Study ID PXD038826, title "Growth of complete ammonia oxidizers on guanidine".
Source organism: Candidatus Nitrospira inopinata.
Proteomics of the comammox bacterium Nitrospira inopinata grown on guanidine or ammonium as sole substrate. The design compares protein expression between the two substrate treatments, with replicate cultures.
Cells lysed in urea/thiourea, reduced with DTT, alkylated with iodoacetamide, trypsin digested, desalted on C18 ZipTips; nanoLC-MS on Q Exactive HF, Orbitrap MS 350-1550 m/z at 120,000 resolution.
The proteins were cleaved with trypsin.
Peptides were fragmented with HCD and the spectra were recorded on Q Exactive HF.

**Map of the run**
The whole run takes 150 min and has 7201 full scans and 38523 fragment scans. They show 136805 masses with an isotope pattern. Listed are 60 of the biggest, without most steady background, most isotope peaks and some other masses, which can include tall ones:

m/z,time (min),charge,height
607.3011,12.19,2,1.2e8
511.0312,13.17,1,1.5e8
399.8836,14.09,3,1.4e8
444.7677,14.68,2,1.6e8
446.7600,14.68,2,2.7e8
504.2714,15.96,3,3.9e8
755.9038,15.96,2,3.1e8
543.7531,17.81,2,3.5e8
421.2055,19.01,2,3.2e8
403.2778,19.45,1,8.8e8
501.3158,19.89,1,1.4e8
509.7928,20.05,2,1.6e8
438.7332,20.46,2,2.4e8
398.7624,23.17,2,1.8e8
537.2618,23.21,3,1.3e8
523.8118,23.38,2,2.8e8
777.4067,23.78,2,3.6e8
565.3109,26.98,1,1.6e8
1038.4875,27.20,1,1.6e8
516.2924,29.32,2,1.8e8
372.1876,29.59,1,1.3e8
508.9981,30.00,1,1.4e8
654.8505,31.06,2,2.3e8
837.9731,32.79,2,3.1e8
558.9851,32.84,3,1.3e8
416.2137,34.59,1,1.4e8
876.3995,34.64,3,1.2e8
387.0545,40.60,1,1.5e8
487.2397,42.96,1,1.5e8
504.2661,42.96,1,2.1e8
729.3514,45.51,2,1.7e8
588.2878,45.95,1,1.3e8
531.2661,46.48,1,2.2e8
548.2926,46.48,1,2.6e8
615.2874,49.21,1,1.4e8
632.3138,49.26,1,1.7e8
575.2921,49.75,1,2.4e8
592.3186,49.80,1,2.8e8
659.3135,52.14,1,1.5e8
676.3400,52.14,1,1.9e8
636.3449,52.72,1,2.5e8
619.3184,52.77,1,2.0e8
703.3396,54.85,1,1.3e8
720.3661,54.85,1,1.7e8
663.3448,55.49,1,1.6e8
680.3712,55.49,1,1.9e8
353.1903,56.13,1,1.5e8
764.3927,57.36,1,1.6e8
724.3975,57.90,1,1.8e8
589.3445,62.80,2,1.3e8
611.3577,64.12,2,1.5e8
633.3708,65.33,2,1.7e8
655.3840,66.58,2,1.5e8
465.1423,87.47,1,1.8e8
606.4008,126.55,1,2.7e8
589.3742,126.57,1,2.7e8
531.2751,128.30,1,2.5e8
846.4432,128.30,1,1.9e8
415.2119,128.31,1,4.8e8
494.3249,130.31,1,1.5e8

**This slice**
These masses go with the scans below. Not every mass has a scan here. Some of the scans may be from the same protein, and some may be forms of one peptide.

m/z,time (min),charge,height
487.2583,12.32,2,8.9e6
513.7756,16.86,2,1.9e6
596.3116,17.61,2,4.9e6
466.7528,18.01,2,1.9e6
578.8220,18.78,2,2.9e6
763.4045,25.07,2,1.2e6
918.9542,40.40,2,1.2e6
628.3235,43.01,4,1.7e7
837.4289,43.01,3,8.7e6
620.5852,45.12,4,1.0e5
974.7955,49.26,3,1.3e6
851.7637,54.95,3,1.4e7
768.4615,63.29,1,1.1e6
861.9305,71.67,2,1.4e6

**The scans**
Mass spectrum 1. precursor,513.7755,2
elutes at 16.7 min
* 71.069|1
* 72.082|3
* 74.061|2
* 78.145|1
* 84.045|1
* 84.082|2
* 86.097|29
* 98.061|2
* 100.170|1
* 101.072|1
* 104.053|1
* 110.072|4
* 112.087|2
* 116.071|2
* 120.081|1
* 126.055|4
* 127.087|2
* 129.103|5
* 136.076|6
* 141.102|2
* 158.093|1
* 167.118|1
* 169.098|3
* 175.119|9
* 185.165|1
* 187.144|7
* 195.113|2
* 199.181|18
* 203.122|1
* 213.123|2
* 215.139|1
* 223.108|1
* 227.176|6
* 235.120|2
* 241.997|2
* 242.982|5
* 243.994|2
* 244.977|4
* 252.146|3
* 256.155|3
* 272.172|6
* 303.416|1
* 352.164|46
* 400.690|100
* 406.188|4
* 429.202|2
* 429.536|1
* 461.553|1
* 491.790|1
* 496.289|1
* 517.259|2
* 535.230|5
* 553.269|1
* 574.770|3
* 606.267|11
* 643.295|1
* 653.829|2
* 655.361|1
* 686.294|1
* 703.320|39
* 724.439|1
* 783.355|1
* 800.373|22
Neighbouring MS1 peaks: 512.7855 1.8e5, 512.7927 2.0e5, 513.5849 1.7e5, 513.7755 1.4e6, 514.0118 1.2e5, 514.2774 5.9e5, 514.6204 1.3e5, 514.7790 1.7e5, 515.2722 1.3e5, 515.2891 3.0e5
Annotation:
175.119: y1
406.188: y3
535.230: y4
606.267: y5
703.320: y6
352.164: y6++
800.373: y7
400.690: y7++
227.176: b2
158.093: y1-NH3
686.294: y6-NH3
199.181: a2
141.102: PA-CO internal
167.118: PP-CO internal
169.098: PA internal
195.113: PP internal
84.045: Imm-E-H2O
86.097: Imm-L/I
112.087: Imm-R-NH3
Peptide call: ILPPAEAC(cam)R (confidence 0.99)
Protein: Isocitrate dehydrogenase [NADP] (idh, A0A0S4KL79, Candidatus Nitrospira)

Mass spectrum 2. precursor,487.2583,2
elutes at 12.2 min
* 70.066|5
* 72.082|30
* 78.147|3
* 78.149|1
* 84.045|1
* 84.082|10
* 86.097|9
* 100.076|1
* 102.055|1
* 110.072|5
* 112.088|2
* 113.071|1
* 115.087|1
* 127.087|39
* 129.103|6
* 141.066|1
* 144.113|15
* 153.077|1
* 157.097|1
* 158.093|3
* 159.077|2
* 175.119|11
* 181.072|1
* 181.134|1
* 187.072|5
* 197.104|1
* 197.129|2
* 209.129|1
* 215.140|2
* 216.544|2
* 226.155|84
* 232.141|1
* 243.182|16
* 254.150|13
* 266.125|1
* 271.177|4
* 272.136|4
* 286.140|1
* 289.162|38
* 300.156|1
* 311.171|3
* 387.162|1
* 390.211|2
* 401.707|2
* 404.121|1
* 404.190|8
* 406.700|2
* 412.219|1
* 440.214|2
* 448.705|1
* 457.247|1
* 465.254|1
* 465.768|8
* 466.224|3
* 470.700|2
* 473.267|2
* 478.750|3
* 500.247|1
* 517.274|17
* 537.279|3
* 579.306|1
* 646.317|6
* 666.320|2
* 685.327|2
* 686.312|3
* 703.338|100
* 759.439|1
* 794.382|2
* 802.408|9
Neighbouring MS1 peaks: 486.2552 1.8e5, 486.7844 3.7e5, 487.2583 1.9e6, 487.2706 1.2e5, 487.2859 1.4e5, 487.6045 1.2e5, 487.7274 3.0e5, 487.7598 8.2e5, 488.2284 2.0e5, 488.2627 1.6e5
Annotation:
175.119: y1
289.162: y2
404.190: y3
517.274: y4
646.317: y5
703.338: y6
802.408: y7
401.707: y7++
271.177: b2
158.093: y1-NH3
272.136: y2-NH3
387.162: y3-NH3
500.247: y4-NH3
685.327: y6-H2O
686.312: y6-NH3
254.150: b2-NH3
311.171: b3-NH3
440.214: b4-NH3
144.113: a1
243.182: a2
129.103: VG-CO internal
157.097: VG internal
159.077: GE-CO internal
187.072: GE internal
286.140: VGE internal
300.156: GEI internal
72.082: Imm-V
84.045: Imm-E-H2O
86.097: Imm-L/I
102.055: Imm-E
112.088: Imm-R-NH3
Peptide call: K(carb)VGEIDNR (confidence 0.75); (carb)-KVGEIDNR (confidence 0.15)
The doubt is over which residue is modified.
Protein: Isocitrate dehydrogenase [NADP] (idh, A0A0S4KL79, Candidatus Nitrospira)

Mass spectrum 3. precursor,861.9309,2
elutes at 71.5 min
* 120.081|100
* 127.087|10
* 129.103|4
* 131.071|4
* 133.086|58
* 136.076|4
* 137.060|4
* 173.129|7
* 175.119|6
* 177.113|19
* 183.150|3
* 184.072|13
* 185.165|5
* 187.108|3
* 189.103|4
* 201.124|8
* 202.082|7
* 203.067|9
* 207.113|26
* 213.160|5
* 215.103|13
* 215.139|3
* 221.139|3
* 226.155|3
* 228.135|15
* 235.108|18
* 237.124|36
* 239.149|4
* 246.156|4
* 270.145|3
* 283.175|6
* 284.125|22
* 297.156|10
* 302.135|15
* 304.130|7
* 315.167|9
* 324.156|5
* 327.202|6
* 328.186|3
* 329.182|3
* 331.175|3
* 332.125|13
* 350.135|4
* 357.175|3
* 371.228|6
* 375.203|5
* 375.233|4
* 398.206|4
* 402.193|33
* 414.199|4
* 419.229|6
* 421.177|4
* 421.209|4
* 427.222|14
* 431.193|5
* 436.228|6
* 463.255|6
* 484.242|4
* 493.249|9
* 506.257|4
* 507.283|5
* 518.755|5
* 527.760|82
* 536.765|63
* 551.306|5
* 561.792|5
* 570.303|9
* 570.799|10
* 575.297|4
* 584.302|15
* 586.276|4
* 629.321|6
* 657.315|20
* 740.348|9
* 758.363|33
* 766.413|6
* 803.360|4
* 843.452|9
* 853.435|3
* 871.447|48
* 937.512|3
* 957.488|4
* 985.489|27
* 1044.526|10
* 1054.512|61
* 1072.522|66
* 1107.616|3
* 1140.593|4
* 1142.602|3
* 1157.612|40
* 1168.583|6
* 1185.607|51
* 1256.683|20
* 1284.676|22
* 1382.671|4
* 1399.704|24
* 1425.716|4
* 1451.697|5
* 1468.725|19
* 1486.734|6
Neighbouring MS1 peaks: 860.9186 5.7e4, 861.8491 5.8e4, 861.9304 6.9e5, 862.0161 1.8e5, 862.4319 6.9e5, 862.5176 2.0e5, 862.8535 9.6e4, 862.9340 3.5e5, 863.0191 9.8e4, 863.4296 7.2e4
Annotation:
237.124: y2
324.156: y3
402.193: b3
586.276: b5
657.315: b6
758.363: b7
871.447: b8
436.228: b8++
985.489: b9
493.249: b9++
1072.522: b10
536.765: b10++
1185.607: b11
1284.676: b12
1399.704: b13
1486.734: b14
421.177: y4-H2O
740.348: b7-H2O
853.435: b8-H2O
427.222: b8-H2O++
484.242: b9-H2O++
1054.512: b10-H2O
527.760: b10-H2O++
1168.583: b11-NH3
584.302: b11-H2O++
1382.671: b13-NH3
1468.725: b14-H2O
629.321: a6
843.452: a8
1044.526: a10
1157.612: a11
1256.683: a12
173.129: SI-CO internal
184.072: NS-H2O internal
185.165: IV-CO internal
187.108: VD-CO internal
201.124: SI internal
202.082: NS internal
203.067: DS internal
207.113: SF-CO internal
213.160: IV internal
215.103: VD internal
215.139: TL internal
228.135: LN internal
235.108: SF internal
284.125: VDS-H2O internal
297.156: LNS-H2O internal
302.135: VDS internal
315.167: LNS internal
328.186: IVD internal
329.182: TLN internal
332.125: DSF-H2O internal
350.135: DSF internal
357.175: PSAT internal
120.081: Imm-F
Peptide call: (carb)-AMRPSATLNSIVDSFA (confidence 0.80); something unlisted (confidence 0.20)
Protein: Isocitrate dehydrogenase [NADP] (idh, A0A0S4KL79, Candidatus Nitrospira), if the peptide is right

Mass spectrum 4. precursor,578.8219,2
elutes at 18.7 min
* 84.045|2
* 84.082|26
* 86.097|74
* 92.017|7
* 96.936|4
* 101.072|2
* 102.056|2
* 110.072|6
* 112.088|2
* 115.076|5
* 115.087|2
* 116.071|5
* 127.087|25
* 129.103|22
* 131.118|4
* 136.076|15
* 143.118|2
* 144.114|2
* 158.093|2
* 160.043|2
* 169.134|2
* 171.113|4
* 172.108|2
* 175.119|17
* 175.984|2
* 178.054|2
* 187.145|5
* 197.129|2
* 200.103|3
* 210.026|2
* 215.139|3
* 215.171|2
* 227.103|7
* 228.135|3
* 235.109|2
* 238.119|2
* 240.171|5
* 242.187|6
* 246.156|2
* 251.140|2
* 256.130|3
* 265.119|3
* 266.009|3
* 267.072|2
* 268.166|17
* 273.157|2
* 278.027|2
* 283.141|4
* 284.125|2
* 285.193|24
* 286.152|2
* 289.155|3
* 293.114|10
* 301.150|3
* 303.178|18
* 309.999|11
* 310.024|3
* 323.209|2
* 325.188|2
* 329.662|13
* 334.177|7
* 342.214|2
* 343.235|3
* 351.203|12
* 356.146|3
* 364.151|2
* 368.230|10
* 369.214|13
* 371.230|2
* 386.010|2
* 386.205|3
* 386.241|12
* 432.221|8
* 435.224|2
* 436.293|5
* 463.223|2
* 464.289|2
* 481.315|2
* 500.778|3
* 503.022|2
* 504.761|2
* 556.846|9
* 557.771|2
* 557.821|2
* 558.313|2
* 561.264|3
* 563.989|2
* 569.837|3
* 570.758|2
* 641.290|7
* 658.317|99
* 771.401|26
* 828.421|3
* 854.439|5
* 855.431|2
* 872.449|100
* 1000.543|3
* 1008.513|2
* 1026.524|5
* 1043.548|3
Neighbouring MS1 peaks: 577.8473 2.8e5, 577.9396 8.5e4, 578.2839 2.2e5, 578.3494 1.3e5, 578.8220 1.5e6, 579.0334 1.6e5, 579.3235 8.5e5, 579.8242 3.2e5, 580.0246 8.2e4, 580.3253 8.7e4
Annotation:
175.119: y1
303.178: y2
432.221: y3
561.264: y4
658.317: y5
329.662: y5++
771.401: y6
386.205: y6++
872.449: y7
1043.548: y8
285.193: b2
386.241: b3
158.093: y1-NH3
286.152: y2-NH3
641.290: y5-NH3
854.439: y7-H2O
1026.524: y8-NH3
268.166: b2-NH3
368.230: b3-H2O
369.214: b3-NH3
481.315: b4-H2O
187.145: TL-CO internal
197.129: TL-H2O internal
215.139: TL internal
227.103: PE internal
273.157: K(carb)T internal
356.146: PEE internal
84.045: Imm-E-H2O
86.097: Imm-L/I
101.072: Imm-Q
102.056: Imm-E
112.088: Imm-R-NH3
Peptide call: IK(carb)TLPEEQR (confidence 0.70); (carb)-IKTLPEEQR (confidence 0.20)
The doubt is over which residue is modified.
Protein: Isocitrate dehydrogenase [NADP] (idh, A0A0S4KL79, Candidatus Nitrospira)

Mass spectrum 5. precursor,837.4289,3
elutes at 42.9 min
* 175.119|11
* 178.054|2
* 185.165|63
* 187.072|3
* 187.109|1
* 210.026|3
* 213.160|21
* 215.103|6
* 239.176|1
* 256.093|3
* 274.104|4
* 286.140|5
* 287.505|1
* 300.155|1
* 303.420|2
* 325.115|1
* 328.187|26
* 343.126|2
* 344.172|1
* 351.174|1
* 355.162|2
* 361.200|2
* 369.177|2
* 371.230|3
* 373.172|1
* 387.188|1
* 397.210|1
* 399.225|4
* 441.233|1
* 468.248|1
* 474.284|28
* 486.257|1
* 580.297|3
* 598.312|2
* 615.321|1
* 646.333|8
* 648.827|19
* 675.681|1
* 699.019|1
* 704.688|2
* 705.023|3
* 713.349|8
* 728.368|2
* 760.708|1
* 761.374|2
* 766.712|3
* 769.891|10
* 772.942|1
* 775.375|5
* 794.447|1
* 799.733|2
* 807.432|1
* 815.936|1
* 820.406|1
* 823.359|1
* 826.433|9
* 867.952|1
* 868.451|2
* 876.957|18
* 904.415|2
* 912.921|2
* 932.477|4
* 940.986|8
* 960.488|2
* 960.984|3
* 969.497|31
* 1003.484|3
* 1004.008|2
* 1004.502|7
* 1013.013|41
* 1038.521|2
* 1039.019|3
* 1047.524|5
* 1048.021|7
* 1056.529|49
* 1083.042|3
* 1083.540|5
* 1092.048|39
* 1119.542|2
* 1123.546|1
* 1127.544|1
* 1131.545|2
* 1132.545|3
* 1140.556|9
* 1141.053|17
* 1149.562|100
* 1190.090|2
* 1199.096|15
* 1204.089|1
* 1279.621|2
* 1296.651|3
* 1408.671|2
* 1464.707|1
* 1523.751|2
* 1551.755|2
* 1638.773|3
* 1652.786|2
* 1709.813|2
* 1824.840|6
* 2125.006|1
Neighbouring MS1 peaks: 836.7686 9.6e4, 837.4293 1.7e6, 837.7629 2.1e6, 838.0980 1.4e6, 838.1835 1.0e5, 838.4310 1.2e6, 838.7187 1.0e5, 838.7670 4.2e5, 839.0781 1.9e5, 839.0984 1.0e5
Annotation:
175.119: y1
361.200: y2
474.284: y3
646.333: y5
775.375: y6
904.415: y7
1003.484: y8
580.297: y9++
1296.651: y10
648.827: y10++
713.349: y11++
769.891: y12++
826.433: y13++
876.957: y14++
940.986: y15++
969.497: y16++
1013.013: y17++
1056.529: y18++
1092.048: y19++
728.368: y19+++
1149.562: y20++
766.712: y20+++
1199.096: y21++
799.733: y21+++
213.160: b2
328.187: b3
399.225: b4
486.257: b5
868.451: b16++
344.172: y2-NH3
1279.621: y10-NH3
1408.671: y11-NH3
761.374: y12-NH3++
867.952: y14-H2O++
932.477: y15-NH3++
960.488: y16-H2O++
960.984: y16-NH3++
1004.008: y17-H2O++
1004.502: y17-NH3++
1047.524: y18-H2O++
1048.021: y18-NH3++
1083.042: y19-H2O++
1083.540: y19-NH3++
1140.556: y20-H2O++
1141.053: y20-NH3++
1190.090: y21-H2O++
468.248: b5-H2O
185.165: a2
371.230: a4
187.072: DA internal
187.109: VD-CO internal
215.103: VD internal
256.093: DAS-H2O internal
274.104: DAS internal
286.140: VDA internal
373.172: VDAS internal
Peptide call: IVDASSGQTLLEHRVEEGDIWR (confidence 0.99)
Protein: Isocitrate dehydrogenase [NADP] (idh, A0A0S4KL79, Candidatus Nitrospira)

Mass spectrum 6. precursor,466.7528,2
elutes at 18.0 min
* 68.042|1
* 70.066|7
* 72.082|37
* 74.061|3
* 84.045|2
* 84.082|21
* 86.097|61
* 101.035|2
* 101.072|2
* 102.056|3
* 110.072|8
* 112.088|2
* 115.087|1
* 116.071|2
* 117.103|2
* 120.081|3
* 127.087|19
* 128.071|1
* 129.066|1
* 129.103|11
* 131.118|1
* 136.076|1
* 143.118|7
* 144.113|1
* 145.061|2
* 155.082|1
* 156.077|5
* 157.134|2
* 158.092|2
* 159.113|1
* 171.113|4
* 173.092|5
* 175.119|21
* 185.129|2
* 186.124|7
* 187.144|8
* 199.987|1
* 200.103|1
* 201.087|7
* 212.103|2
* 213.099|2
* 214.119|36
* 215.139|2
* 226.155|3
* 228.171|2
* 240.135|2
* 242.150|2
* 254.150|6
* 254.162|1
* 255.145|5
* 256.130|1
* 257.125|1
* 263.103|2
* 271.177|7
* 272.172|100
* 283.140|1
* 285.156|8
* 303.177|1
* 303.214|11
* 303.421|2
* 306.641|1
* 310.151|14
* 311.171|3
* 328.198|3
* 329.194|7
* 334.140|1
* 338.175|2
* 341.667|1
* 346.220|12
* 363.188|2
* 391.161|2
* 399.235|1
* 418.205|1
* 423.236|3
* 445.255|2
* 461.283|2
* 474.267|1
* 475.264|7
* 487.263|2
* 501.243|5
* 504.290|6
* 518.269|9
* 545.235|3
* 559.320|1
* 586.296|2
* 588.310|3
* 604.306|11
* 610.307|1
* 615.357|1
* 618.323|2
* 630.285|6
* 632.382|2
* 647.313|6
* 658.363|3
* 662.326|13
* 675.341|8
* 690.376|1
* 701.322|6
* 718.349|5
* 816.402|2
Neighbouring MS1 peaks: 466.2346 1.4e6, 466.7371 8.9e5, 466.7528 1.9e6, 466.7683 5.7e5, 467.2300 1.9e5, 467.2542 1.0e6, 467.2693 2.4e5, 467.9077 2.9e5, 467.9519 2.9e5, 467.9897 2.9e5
Annotation:
175.119: y1
272.172: y2
662.326: y6
271.177: b2
328.198: b3
399.235: b4
158.092: y1-NH3
254.162: y2-H2O
255.145: y2-NH3
816.402: y7-NH3
254.150: b2-NH3
311.171: b3-NH3
334.140: AFD internal
391.161: GAFD internal
70.066: Imm-P
72.082: Imm-V
112.088: Imm-R-NH3
120.081: Imm-F
Peptide call: VK(carb)GAFDPR (confidence 0.60); (carb)-VKGAFDPR (confidence 0.25)
The doubt is over which residue is modified.
Protein: Isocitrate dehydrogenase [NADP] (idh, A0A0S4KL79, Candidatus Nitrospira)

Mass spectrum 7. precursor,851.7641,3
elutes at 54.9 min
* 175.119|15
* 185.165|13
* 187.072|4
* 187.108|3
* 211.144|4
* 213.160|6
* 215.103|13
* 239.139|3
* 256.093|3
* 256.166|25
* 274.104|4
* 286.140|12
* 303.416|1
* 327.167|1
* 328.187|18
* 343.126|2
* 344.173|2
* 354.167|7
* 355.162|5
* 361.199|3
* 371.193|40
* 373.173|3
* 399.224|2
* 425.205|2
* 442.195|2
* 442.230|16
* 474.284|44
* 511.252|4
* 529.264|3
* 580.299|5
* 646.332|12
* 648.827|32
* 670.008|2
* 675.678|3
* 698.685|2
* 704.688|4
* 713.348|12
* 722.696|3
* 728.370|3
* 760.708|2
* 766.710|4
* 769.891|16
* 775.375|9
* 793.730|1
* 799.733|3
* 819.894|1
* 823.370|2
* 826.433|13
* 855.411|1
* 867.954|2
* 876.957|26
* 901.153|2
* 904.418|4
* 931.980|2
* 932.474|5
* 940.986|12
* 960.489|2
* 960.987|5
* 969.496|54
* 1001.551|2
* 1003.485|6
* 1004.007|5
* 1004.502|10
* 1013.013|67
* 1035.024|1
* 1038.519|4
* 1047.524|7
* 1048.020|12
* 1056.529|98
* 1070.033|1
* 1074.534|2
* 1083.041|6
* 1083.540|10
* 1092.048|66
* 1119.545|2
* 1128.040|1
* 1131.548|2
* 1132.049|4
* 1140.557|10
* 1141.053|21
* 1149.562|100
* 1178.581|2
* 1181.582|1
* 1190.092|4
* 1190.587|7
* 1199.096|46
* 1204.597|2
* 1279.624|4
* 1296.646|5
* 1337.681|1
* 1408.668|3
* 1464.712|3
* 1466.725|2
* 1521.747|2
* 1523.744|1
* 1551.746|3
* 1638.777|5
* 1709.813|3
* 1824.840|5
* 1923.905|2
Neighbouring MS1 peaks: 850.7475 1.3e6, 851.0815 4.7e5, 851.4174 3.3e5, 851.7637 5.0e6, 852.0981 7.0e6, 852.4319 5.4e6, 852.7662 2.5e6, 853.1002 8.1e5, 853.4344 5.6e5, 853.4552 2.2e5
Compared with scan 5, this peptide measures about 43.01 Da heavier. Shared peaks include that scan's y17++, y18++, y19++, y19+++, y20++, y20+++, y21++ and y21+++. Shifted by that mass: scan 5's b2 to 256.166, b3 to 371.193, b4 to 442.230, b5 to 529.264.
Annotation:
175.119: y1
361.199: y2
474.284: y3
646.332: y5
775.375: y6
904.418: y7
1003.485: y8
580.299: y9++
1296.646: y10
648.827: y10++
713.348: y11++
769.891: y12++
826.433: y13++
876.957: y14++
940.986: y15++
969.496: y16++
1013.013: y17++
1056.529: y18++
1092.048: y19++
728.370: y19+++
1149.562: y20++
766.710: y20+++
1199.096: y21++
799.733: y21+++
256.166: b2
371.193: b3
442.230: b4
529.264: b5
1190.092: b21++
344.173: y2-NH3
1279.624: y10-NH3
1408.668: y11-NH3
1521.747: y12-NH3
867.954: y14-H2O++
931.980: y15-H2O++
932.474: y15-NH3++
960.489: y16-H2O++
960.987: y16-NH3++
1004.007: y17-H2O++
1004.502: y17-NH3++
1047.524: y18-H2O++
1048.020: y18-NH3++
1083.041: y19-H2O++
1083.540: y19-NH3++
1140.557: y20-H2O++
1141.053: y20-NH3++
1190.587: y21-NH3++
511.252: b5-H2O
1181.582: b21-NH3++
187.072: DA internal
187.108: VD-CO internal
215.103: VD internal
256.093: DAS-H2O internal
274.104: DAS internal
286.140: VDA internal
373.173: VDAS internal
Peptide call: (carb)-IVDASSGQTLLEHRVEEGDIWR (confidence 0.85); something unlisted (confidence 0.15)
Protein: Isocitrate dehydrogenase [NADP] (idh, A0A0S4KL79, Candidatus Nitrospira)

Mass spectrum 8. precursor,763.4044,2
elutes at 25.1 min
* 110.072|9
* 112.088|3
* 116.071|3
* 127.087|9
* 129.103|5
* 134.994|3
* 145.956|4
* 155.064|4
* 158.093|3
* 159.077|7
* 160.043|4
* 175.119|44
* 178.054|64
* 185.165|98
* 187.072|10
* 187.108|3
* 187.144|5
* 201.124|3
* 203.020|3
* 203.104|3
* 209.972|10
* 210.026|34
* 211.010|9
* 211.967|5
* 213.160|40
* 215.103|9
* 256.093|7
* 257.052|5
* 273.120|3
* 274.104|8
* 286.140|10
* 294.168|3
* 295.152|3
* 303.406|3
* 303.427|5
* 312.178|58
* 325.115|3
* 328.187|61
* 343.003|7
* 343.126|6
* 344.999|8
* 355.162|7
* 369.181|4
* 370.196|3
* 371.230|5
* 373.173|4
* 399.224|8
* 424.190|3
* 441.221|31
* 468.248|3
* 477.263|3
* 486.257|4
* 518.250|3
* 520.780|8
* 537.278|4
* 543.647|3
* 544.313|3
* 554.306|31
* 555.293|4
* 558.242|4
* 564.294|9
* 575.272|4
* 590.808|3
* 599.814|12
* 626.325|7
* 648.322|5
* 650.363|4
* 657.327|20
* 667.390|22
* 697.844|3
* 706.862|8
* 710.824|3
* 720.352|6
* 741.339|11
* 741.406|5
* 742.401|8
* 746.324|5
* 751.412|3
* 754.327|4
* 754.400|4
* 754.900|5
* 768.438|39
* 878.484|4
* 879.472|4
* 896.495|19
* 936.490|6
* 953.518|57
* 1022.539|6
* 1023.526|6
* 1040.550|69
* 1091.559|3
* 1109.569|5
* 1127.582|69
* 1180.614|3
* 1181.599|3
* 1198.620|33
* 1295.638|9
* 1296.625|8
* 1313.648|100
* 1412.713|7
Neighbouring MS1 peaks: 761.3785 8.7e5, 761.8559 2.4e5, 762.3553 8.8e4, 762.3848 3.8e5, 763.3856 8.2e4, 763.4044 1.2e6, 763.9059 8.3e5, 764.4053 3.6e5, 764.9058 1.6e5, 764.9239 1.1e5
Relative to scan 5, the neutral mass is about 984.47 Da lighter. Shared peaks include scan 5's b2, b3, b4, b5 and y1. Moved by the same mass, divided by the ion's charge: scan 5's y10 to 312.178 (y2 here), y16++ to 477.263 (y8++ here), y17++ to 520.780 (y9++ here), y18++ to 564.294 (y10++ here), y19++ to 599.814 (y11++ here).
Annotation:
175.119: y1
312.178: y2
441.221: y3
554.306: y4
667.390: y5
768.438: y6
896.495: y7
953.518: y8
477.263: y8++
1040.550: y9
520.780: y9++
1127.582: y10
564.294: y10++
1198.620: y11
599.814: y11++
1313.648: y12
657.327: y12++
1412.713: y13
706.862: y13++
213.160: b2
328.187: b3
399.224: b4
486.257: b5
158.093: y1-NH3
294.168: y2-H2O
295.152: y2-NH3
537.278: y4-NH3
650.363: y5-NH3
751.412: y6-NH3
878.484: y7-H2O
879.472: y7-NH3
936.490: y8-NH3
1022.539: y9-H2O
1023.526: y9-NH3
1109.569: y10-H2O
555.293: y10-H2O++
1180.614: y11-H2O
1181.599: y11-NH3
590.808: y11-H2O++
1295.638: y12-H2O
1296.625: y12-NH3
648.322: y12-H2O++
468.248: b5-H2O
741.339: b8-NH3
185.165: a2
371.230: a4
754.400: precursor-H2O++
159.077: AS internal
187.072: DA internal
187.108: VD-CO internal
215.103: VD internal
256.093: DAS-H2O internal
273.120: SGQ internal
274.104: DAS internal
286.140: VDA internal
373.173: VDAS internal
110.072: Imm-H
112.088: Imm-R-NH3
754.900: precursor-H2O++ 13C
Peptide call: IVDASSGQTLLEHR (confidence 0.99)
Protein: Isocitrate dehydrogenase [NADP] (idh, A0A0S4KL79, Candidatus Nitrospira)

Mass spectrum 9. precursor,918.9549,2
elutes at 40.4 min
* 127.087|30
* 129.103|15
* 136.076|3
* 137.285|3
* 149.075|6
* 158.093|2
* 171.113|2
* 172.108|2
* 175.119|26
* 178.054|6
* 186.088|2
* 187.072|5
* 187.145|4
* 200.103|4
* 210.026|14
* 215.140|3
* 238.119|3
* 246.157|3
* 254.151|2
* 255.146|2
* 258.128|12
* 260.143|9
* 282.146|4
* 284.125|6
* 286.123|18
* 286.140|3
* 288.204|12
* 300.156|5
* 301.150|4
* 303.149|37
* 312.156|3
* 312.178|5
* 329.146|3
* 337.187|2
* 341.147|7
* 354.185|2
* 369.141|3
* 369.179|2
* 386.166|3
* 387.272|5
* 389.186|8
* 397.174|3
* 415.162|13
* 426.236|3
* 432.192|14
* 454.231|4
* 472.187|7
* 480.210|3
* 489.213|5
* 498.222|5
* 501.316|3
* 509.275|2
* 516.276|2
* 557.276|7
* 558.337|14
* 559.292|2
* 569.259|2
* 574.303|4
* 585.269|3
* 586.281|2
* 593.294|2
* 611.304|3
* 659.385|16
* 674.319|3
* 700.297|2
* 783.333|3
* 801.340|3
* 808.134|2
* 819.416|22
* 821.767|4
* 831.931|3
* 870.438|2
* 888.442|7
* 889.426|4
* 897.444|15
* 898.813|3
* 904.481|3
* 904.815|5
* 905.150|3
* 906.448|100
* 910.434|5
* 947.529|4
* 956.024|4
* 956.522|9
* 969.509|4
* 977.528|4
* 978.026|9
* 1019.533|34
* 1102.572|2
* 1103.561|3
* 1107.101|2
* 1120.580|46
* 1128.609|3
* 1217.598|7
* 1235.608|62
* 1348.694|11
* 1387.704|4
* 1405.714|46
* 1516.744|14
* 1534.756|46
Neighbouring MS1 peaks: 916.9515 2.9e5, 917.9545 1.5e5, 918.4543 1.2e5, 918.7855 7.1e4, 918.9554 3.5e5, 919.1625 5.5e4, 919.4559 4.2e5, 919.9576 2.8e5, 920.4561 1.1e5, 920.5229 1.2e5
Annotation:
175.119: y1
288.204: y2
387.272: y3
501.316: y4
558.337: y5
659.385: y6
819.416: y7
906.448: y8
1019.533: y9
1120.580: y10
1235.608: y11
1348.694: y12
1405.714: y13
1534.756: y14
303.149: b2
432.192: b3
489.213: b4
158.093: y1-NH3
888.442: y8-H2O
889.426: y8-NH3
1102.572: y10-H2O
1103.561: y10-NH3
1217.598: y11-H2O
1387.704: y13-H2O
1516.744: y14-H2O
286.123: b2-NH3
415.162: b3-NH3
472.187: b4-NH3
585.269: b5-NH3
700.297: b6-NH3
801.340: b7-NH3
910.434: precursor-NH3++
171.113: GL internal
187.072: EG internal
187.145: TI-CO internal
215.140: TI internal
282.146: EGL-H2O internal
286.140: GLD internal
300.156: EGL internal
301.150: K(carb)E internal
Peptide call: MK(carb)EGLDTISC(cam)TGNVLR (confidence 0.80); (carb)-MKEGLDTISC(cam)TGNVLR (confidence 0.10)
The doubt is over which residue is modified.
Protein: Isocitrate dehydrogenase [NADP] (idh, A0A0S4KL79, Candidatus Nitrospira)

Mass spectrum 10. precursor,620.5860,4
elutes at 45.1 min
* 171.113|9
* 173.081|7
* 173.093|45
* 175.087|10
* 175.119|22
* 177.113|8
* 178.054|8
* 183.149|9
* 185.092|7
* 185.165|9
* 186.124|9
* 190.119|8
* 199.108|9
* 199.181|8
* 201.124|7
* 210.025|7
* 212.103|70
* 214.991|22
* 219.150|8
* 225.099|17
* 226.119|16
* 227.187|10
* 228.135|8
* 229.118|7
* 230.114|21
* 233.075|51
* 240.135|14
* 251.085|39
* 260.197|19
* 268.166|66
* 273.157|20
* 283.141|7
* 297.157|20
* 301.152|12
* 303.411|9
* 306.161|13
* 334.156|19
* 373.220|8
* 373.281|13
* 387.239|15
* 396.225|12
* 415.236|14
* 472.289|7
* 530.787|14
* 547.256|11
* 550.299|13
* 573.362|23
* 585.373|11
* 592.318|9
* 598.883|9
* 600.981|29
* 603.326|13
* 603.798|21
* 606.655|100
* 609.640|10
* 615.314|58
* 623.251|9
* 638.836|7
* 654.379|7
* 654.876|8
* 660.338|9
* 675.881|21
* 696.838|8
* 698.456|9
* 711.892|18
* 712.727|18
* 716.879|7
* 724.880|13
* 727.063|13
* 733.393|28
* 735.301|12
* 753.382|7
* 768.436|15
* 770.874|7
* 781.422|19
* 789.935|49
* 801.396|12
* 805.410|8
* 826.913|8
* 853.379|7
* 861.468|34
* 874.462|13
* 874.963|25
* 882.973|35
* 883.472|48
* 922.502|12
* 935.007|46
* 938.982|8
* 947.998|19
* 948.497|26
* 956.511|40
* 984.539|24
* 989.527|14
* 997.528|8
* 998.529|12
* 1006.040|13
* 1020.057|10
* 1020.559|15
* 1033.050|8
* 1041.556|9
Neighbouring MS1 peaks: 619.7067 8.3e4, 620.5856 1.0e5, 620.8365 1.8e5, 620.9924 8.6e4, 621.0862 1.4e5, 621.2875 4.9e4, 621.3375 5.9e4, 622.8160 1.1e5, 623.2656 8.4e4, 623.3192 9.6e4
Annotation:
260.197: y2
373.281: y3
573.362: y5
922.502: y8
675.881: y11++
733.393: y12++
789.935: y13++
882.973: y14++
956.511: y15++
1006.040: y16++
1041.556: y17++
727.063: y18+++
173.093: b2
230.114: b3
301.152: b4
724.880: y12-NH3++
781.422: y13-NH3++
874.462: y14-NH3++
947.998: y15-NH3++
997.528: y16-NH3++
1033.050: y17-NH3++
212.103: b3-H2O
283.141: b4-H2O
550.299: b7-H2O
273.157: a4
226.119: GAP internal
240.135: APA internal
268.166: PAV internal
297.157: GAPA internal
415.236: PAVF internal
874.963: y14-NH3++ 13C
883.472: y14++ 13C
948.497: y15-NH3++ 13C
Peptide call: ATGAPAVFWLDK(carb)TRPHDAELIK (confidence 0.80); something unlisted (confidence 0.20)
Protein: Isocitrate dehydrogenase [NADP] (idh, A0A0S4KL79, Candidatus Nitrospira), if the peptide is right

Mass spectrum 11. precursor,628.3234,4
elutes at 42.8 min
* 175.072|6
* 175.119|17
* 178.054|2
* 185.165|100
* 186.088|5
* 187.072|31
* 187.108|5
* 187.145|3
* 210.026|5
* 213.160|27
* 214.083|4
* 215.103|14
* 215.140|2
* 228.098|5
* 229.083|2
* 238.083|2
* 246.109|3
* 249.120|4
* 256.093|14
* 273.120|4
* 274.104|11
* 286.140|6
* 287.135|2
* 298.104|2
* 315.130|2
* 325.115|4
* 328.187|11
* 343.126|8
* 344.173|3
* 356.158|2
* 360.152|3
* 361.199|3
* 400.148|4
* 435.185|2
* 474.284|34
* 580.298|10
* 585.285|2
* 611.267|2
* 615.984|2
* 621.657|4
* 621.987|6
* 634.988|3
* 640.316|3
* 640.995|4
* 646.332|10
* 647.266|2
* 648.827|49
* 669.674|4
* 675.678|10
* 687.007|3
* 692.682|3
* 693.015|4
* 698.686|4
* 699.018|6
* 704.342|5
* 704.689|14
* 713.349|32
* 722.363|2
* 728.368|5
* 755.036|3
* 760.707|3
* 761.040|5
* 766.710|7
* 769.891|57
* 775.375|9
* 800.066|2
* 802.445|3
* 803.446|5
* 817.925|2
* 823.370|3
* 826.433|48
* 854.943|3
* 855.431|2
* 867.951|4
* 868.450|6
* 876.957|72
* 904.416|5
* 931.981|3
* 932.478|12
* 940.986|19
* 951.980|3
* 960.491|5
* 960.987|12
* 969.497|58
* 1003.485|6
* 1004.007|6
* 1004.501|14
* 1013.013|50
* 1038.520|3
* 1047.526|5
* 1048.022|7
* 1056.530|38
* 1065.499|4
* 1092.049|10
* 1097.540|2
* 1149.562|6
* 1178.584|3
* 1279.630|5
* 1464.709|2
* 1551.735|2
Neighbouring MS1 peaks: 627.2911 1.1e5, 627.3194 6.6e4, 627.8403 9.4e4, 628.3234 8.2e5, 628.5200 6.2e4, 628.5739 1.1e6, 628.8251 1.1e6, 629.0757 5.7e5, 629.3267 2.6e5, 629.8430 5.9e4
Same neutral mass as scan 5, in a different charge state and at about the same time. Recurring here: that scan's y15++, y16++, y17++, y18++, y19++, y19+++, y20++ and y20+++.
Annotation:
175.119: y1
361.199: y2
474.284: y3
646.332: y5
775.375: y6
904.416: y7
1003.485: y8
580.298: y9++
648.827: y10++
713.349: y11++
769.891: y12++
826.433: y13++
876.957: y14++
940.986: y15++
969.497: y16++
1013.013: y17++
675.678: y17+++
1056.530: y18++
704.689: y18+++
1092.049: y19++
728.368: y19+++
1149.562: y20++
766.710: y20+++
213.160: b2
328.187: b3
868.450: b16++
344.173: y2-NH3
1279.630: y10-NH3
640.316: y10-NH3++
704.342: y11-H2O++
817.925: y13-NH3++
867.951: y14-H2O++
931.981: y15-H2O++
932.478: y15-NH3++
960.491: y16-H2O++
960.987: y16-NH3++
1004.007: y17-H2O++
1004.501: y17-NH3++
1047.526: y18-H2O++
1048.022: y18-NH3++
185.165: a2
175.072: SS internal
186.088: GQ internal
187.072: DA internal
187.108: VD-CO internal
187.145: TL-CO internal
215.103: VD internal
215.140: TL internal
228.098: ASS-H2O internal
246.109: ASS internal
256.093: DAS-H2O internal
273.120: SGQ internal
274.104: DAS internal
286.140: VDA internal
287.135: GQT internal
360.152: SSGQ internal
Peptide call: IVDASSGQTLLEHRVEEGDIWR (confidence 0.99)
Protein: Isocitrate dehydrogenase [NADP] (idh, A0A0S4KL79, Candidatus Nitrospira)

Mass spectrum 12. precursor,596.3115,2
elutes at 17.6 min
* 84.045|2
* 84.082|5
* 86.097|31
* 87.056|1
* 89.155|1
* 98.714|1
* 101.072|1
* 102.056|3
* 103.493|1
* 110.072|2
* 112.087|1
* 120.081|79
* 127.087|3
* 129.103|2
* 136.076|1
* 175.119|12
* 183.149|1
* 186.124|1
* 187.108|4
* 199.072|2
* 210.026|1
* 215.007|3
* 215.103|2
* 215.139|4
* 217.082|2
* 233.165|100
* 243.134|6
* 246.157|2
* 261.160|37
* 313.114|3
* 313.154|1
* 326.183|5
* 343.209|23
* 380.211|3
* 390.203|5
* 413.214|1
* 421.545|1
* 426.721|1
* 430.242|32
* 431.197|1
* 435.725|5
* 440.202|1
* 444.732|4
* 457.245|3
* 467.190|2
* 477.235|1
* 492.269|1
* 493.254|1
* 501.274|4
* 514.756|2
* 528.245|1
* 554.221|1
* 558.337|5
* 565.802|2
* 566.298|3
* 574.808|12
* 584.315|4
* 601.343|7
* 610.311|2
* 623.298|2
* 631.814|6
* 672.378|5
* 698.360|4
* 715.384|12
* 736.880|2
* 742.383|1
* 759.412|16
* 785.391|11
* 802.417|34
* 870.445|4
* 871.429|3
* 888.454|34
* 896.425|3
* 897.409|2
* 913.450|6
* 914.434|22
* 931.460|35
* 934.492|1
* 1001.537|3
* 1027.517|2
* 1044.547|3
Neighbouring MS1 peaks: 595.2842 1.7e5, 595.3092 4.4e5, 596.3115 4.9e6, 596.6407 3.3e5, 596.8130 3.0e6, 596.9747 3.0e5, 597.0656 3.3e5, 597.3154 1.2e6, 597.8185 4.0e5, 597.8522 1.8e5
Annotation:
175.119: y1
246.157: y2
343.209: y3
430.242: y4
601.343: y5
715.384: y6
802.417: y7
931.460: y8
1044.547: y9
261.160: b2
390.203: b3
477.235: b4
326.183: y3-NH3
413.214: y4-NH3
584.315: y5-NH3
698.360: y6-NH3
785.391: y7-NH3
913.450: y8-H2O
914.434: y8-NH3
1027.517: y9-NH3
233.165: a2
199.072: ES-H2O internal
215.139: LE-CO internal
217.082: ES internal
243.134: LE internal
84.045: Imm-E-H2O
86.097: Imm-L/I
87.056: Imm-N
102.056: Imm-E
112.087: Imm-R-NH3
120.081: Imm-F
Peptide call: FLESNK(carb)SPAR (confidence 0.90)
Protein: Isocitrate dehydrogenase [NADP] (idh, A0A0S4KL79, Candidatus Nitrospira)

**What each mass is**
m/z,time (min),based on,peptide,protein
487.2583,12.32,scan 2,K(carb)VGEIDNR (site uncertain),idh
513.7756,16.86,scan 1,ILPPAEAC(cam)R,idh
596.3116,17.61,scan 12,FLESNK(carb)SPAR,idh
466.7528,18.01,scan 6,VK(carb)GAFDPR (site uncertain),idh
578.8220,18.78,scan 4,IK(carb)TLPEEQR (site uncertain),idh
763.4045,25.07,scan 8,IVDASSGQTLLEHR,idh
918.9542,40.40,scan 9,MK(carb)EGLDTISC(cam)TGNVLR (site uncertain),idh
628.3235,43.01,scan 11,IVDASSGQTLLEHRVEEGDIWR,idh
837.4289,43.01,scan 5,IVDASSGQTLLEHRVEEGDIWR,idh
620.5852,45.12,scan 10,ATGAPAVFWLDK(carb)TRPHDAELIK (uncertain),"idh, if the peptide is right"
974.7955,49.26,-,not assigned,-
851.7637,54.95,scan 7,(carb)-IVDASSGQTLLEHRVEEGDIWR,idh
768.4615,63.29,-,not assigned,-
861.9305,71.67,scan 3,(carb)-AMRPSATLNSIVDSFA (uncertain),"idh, if the peptide is right"

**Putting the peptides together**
- Scans 1, 2, 4, 5, 6, 7, 8, 9, 11 and 12: 8 peptides of Isocitrate dehydrogenase [NADP] (idh, A0A0S4KL79, Candidatus Nitrospira). These scans cover residues 305-313, 396-403, 438-459, 520-528, 534-549 and 642-659 of its 743 residues. Scans 3 and 10 may belong here too.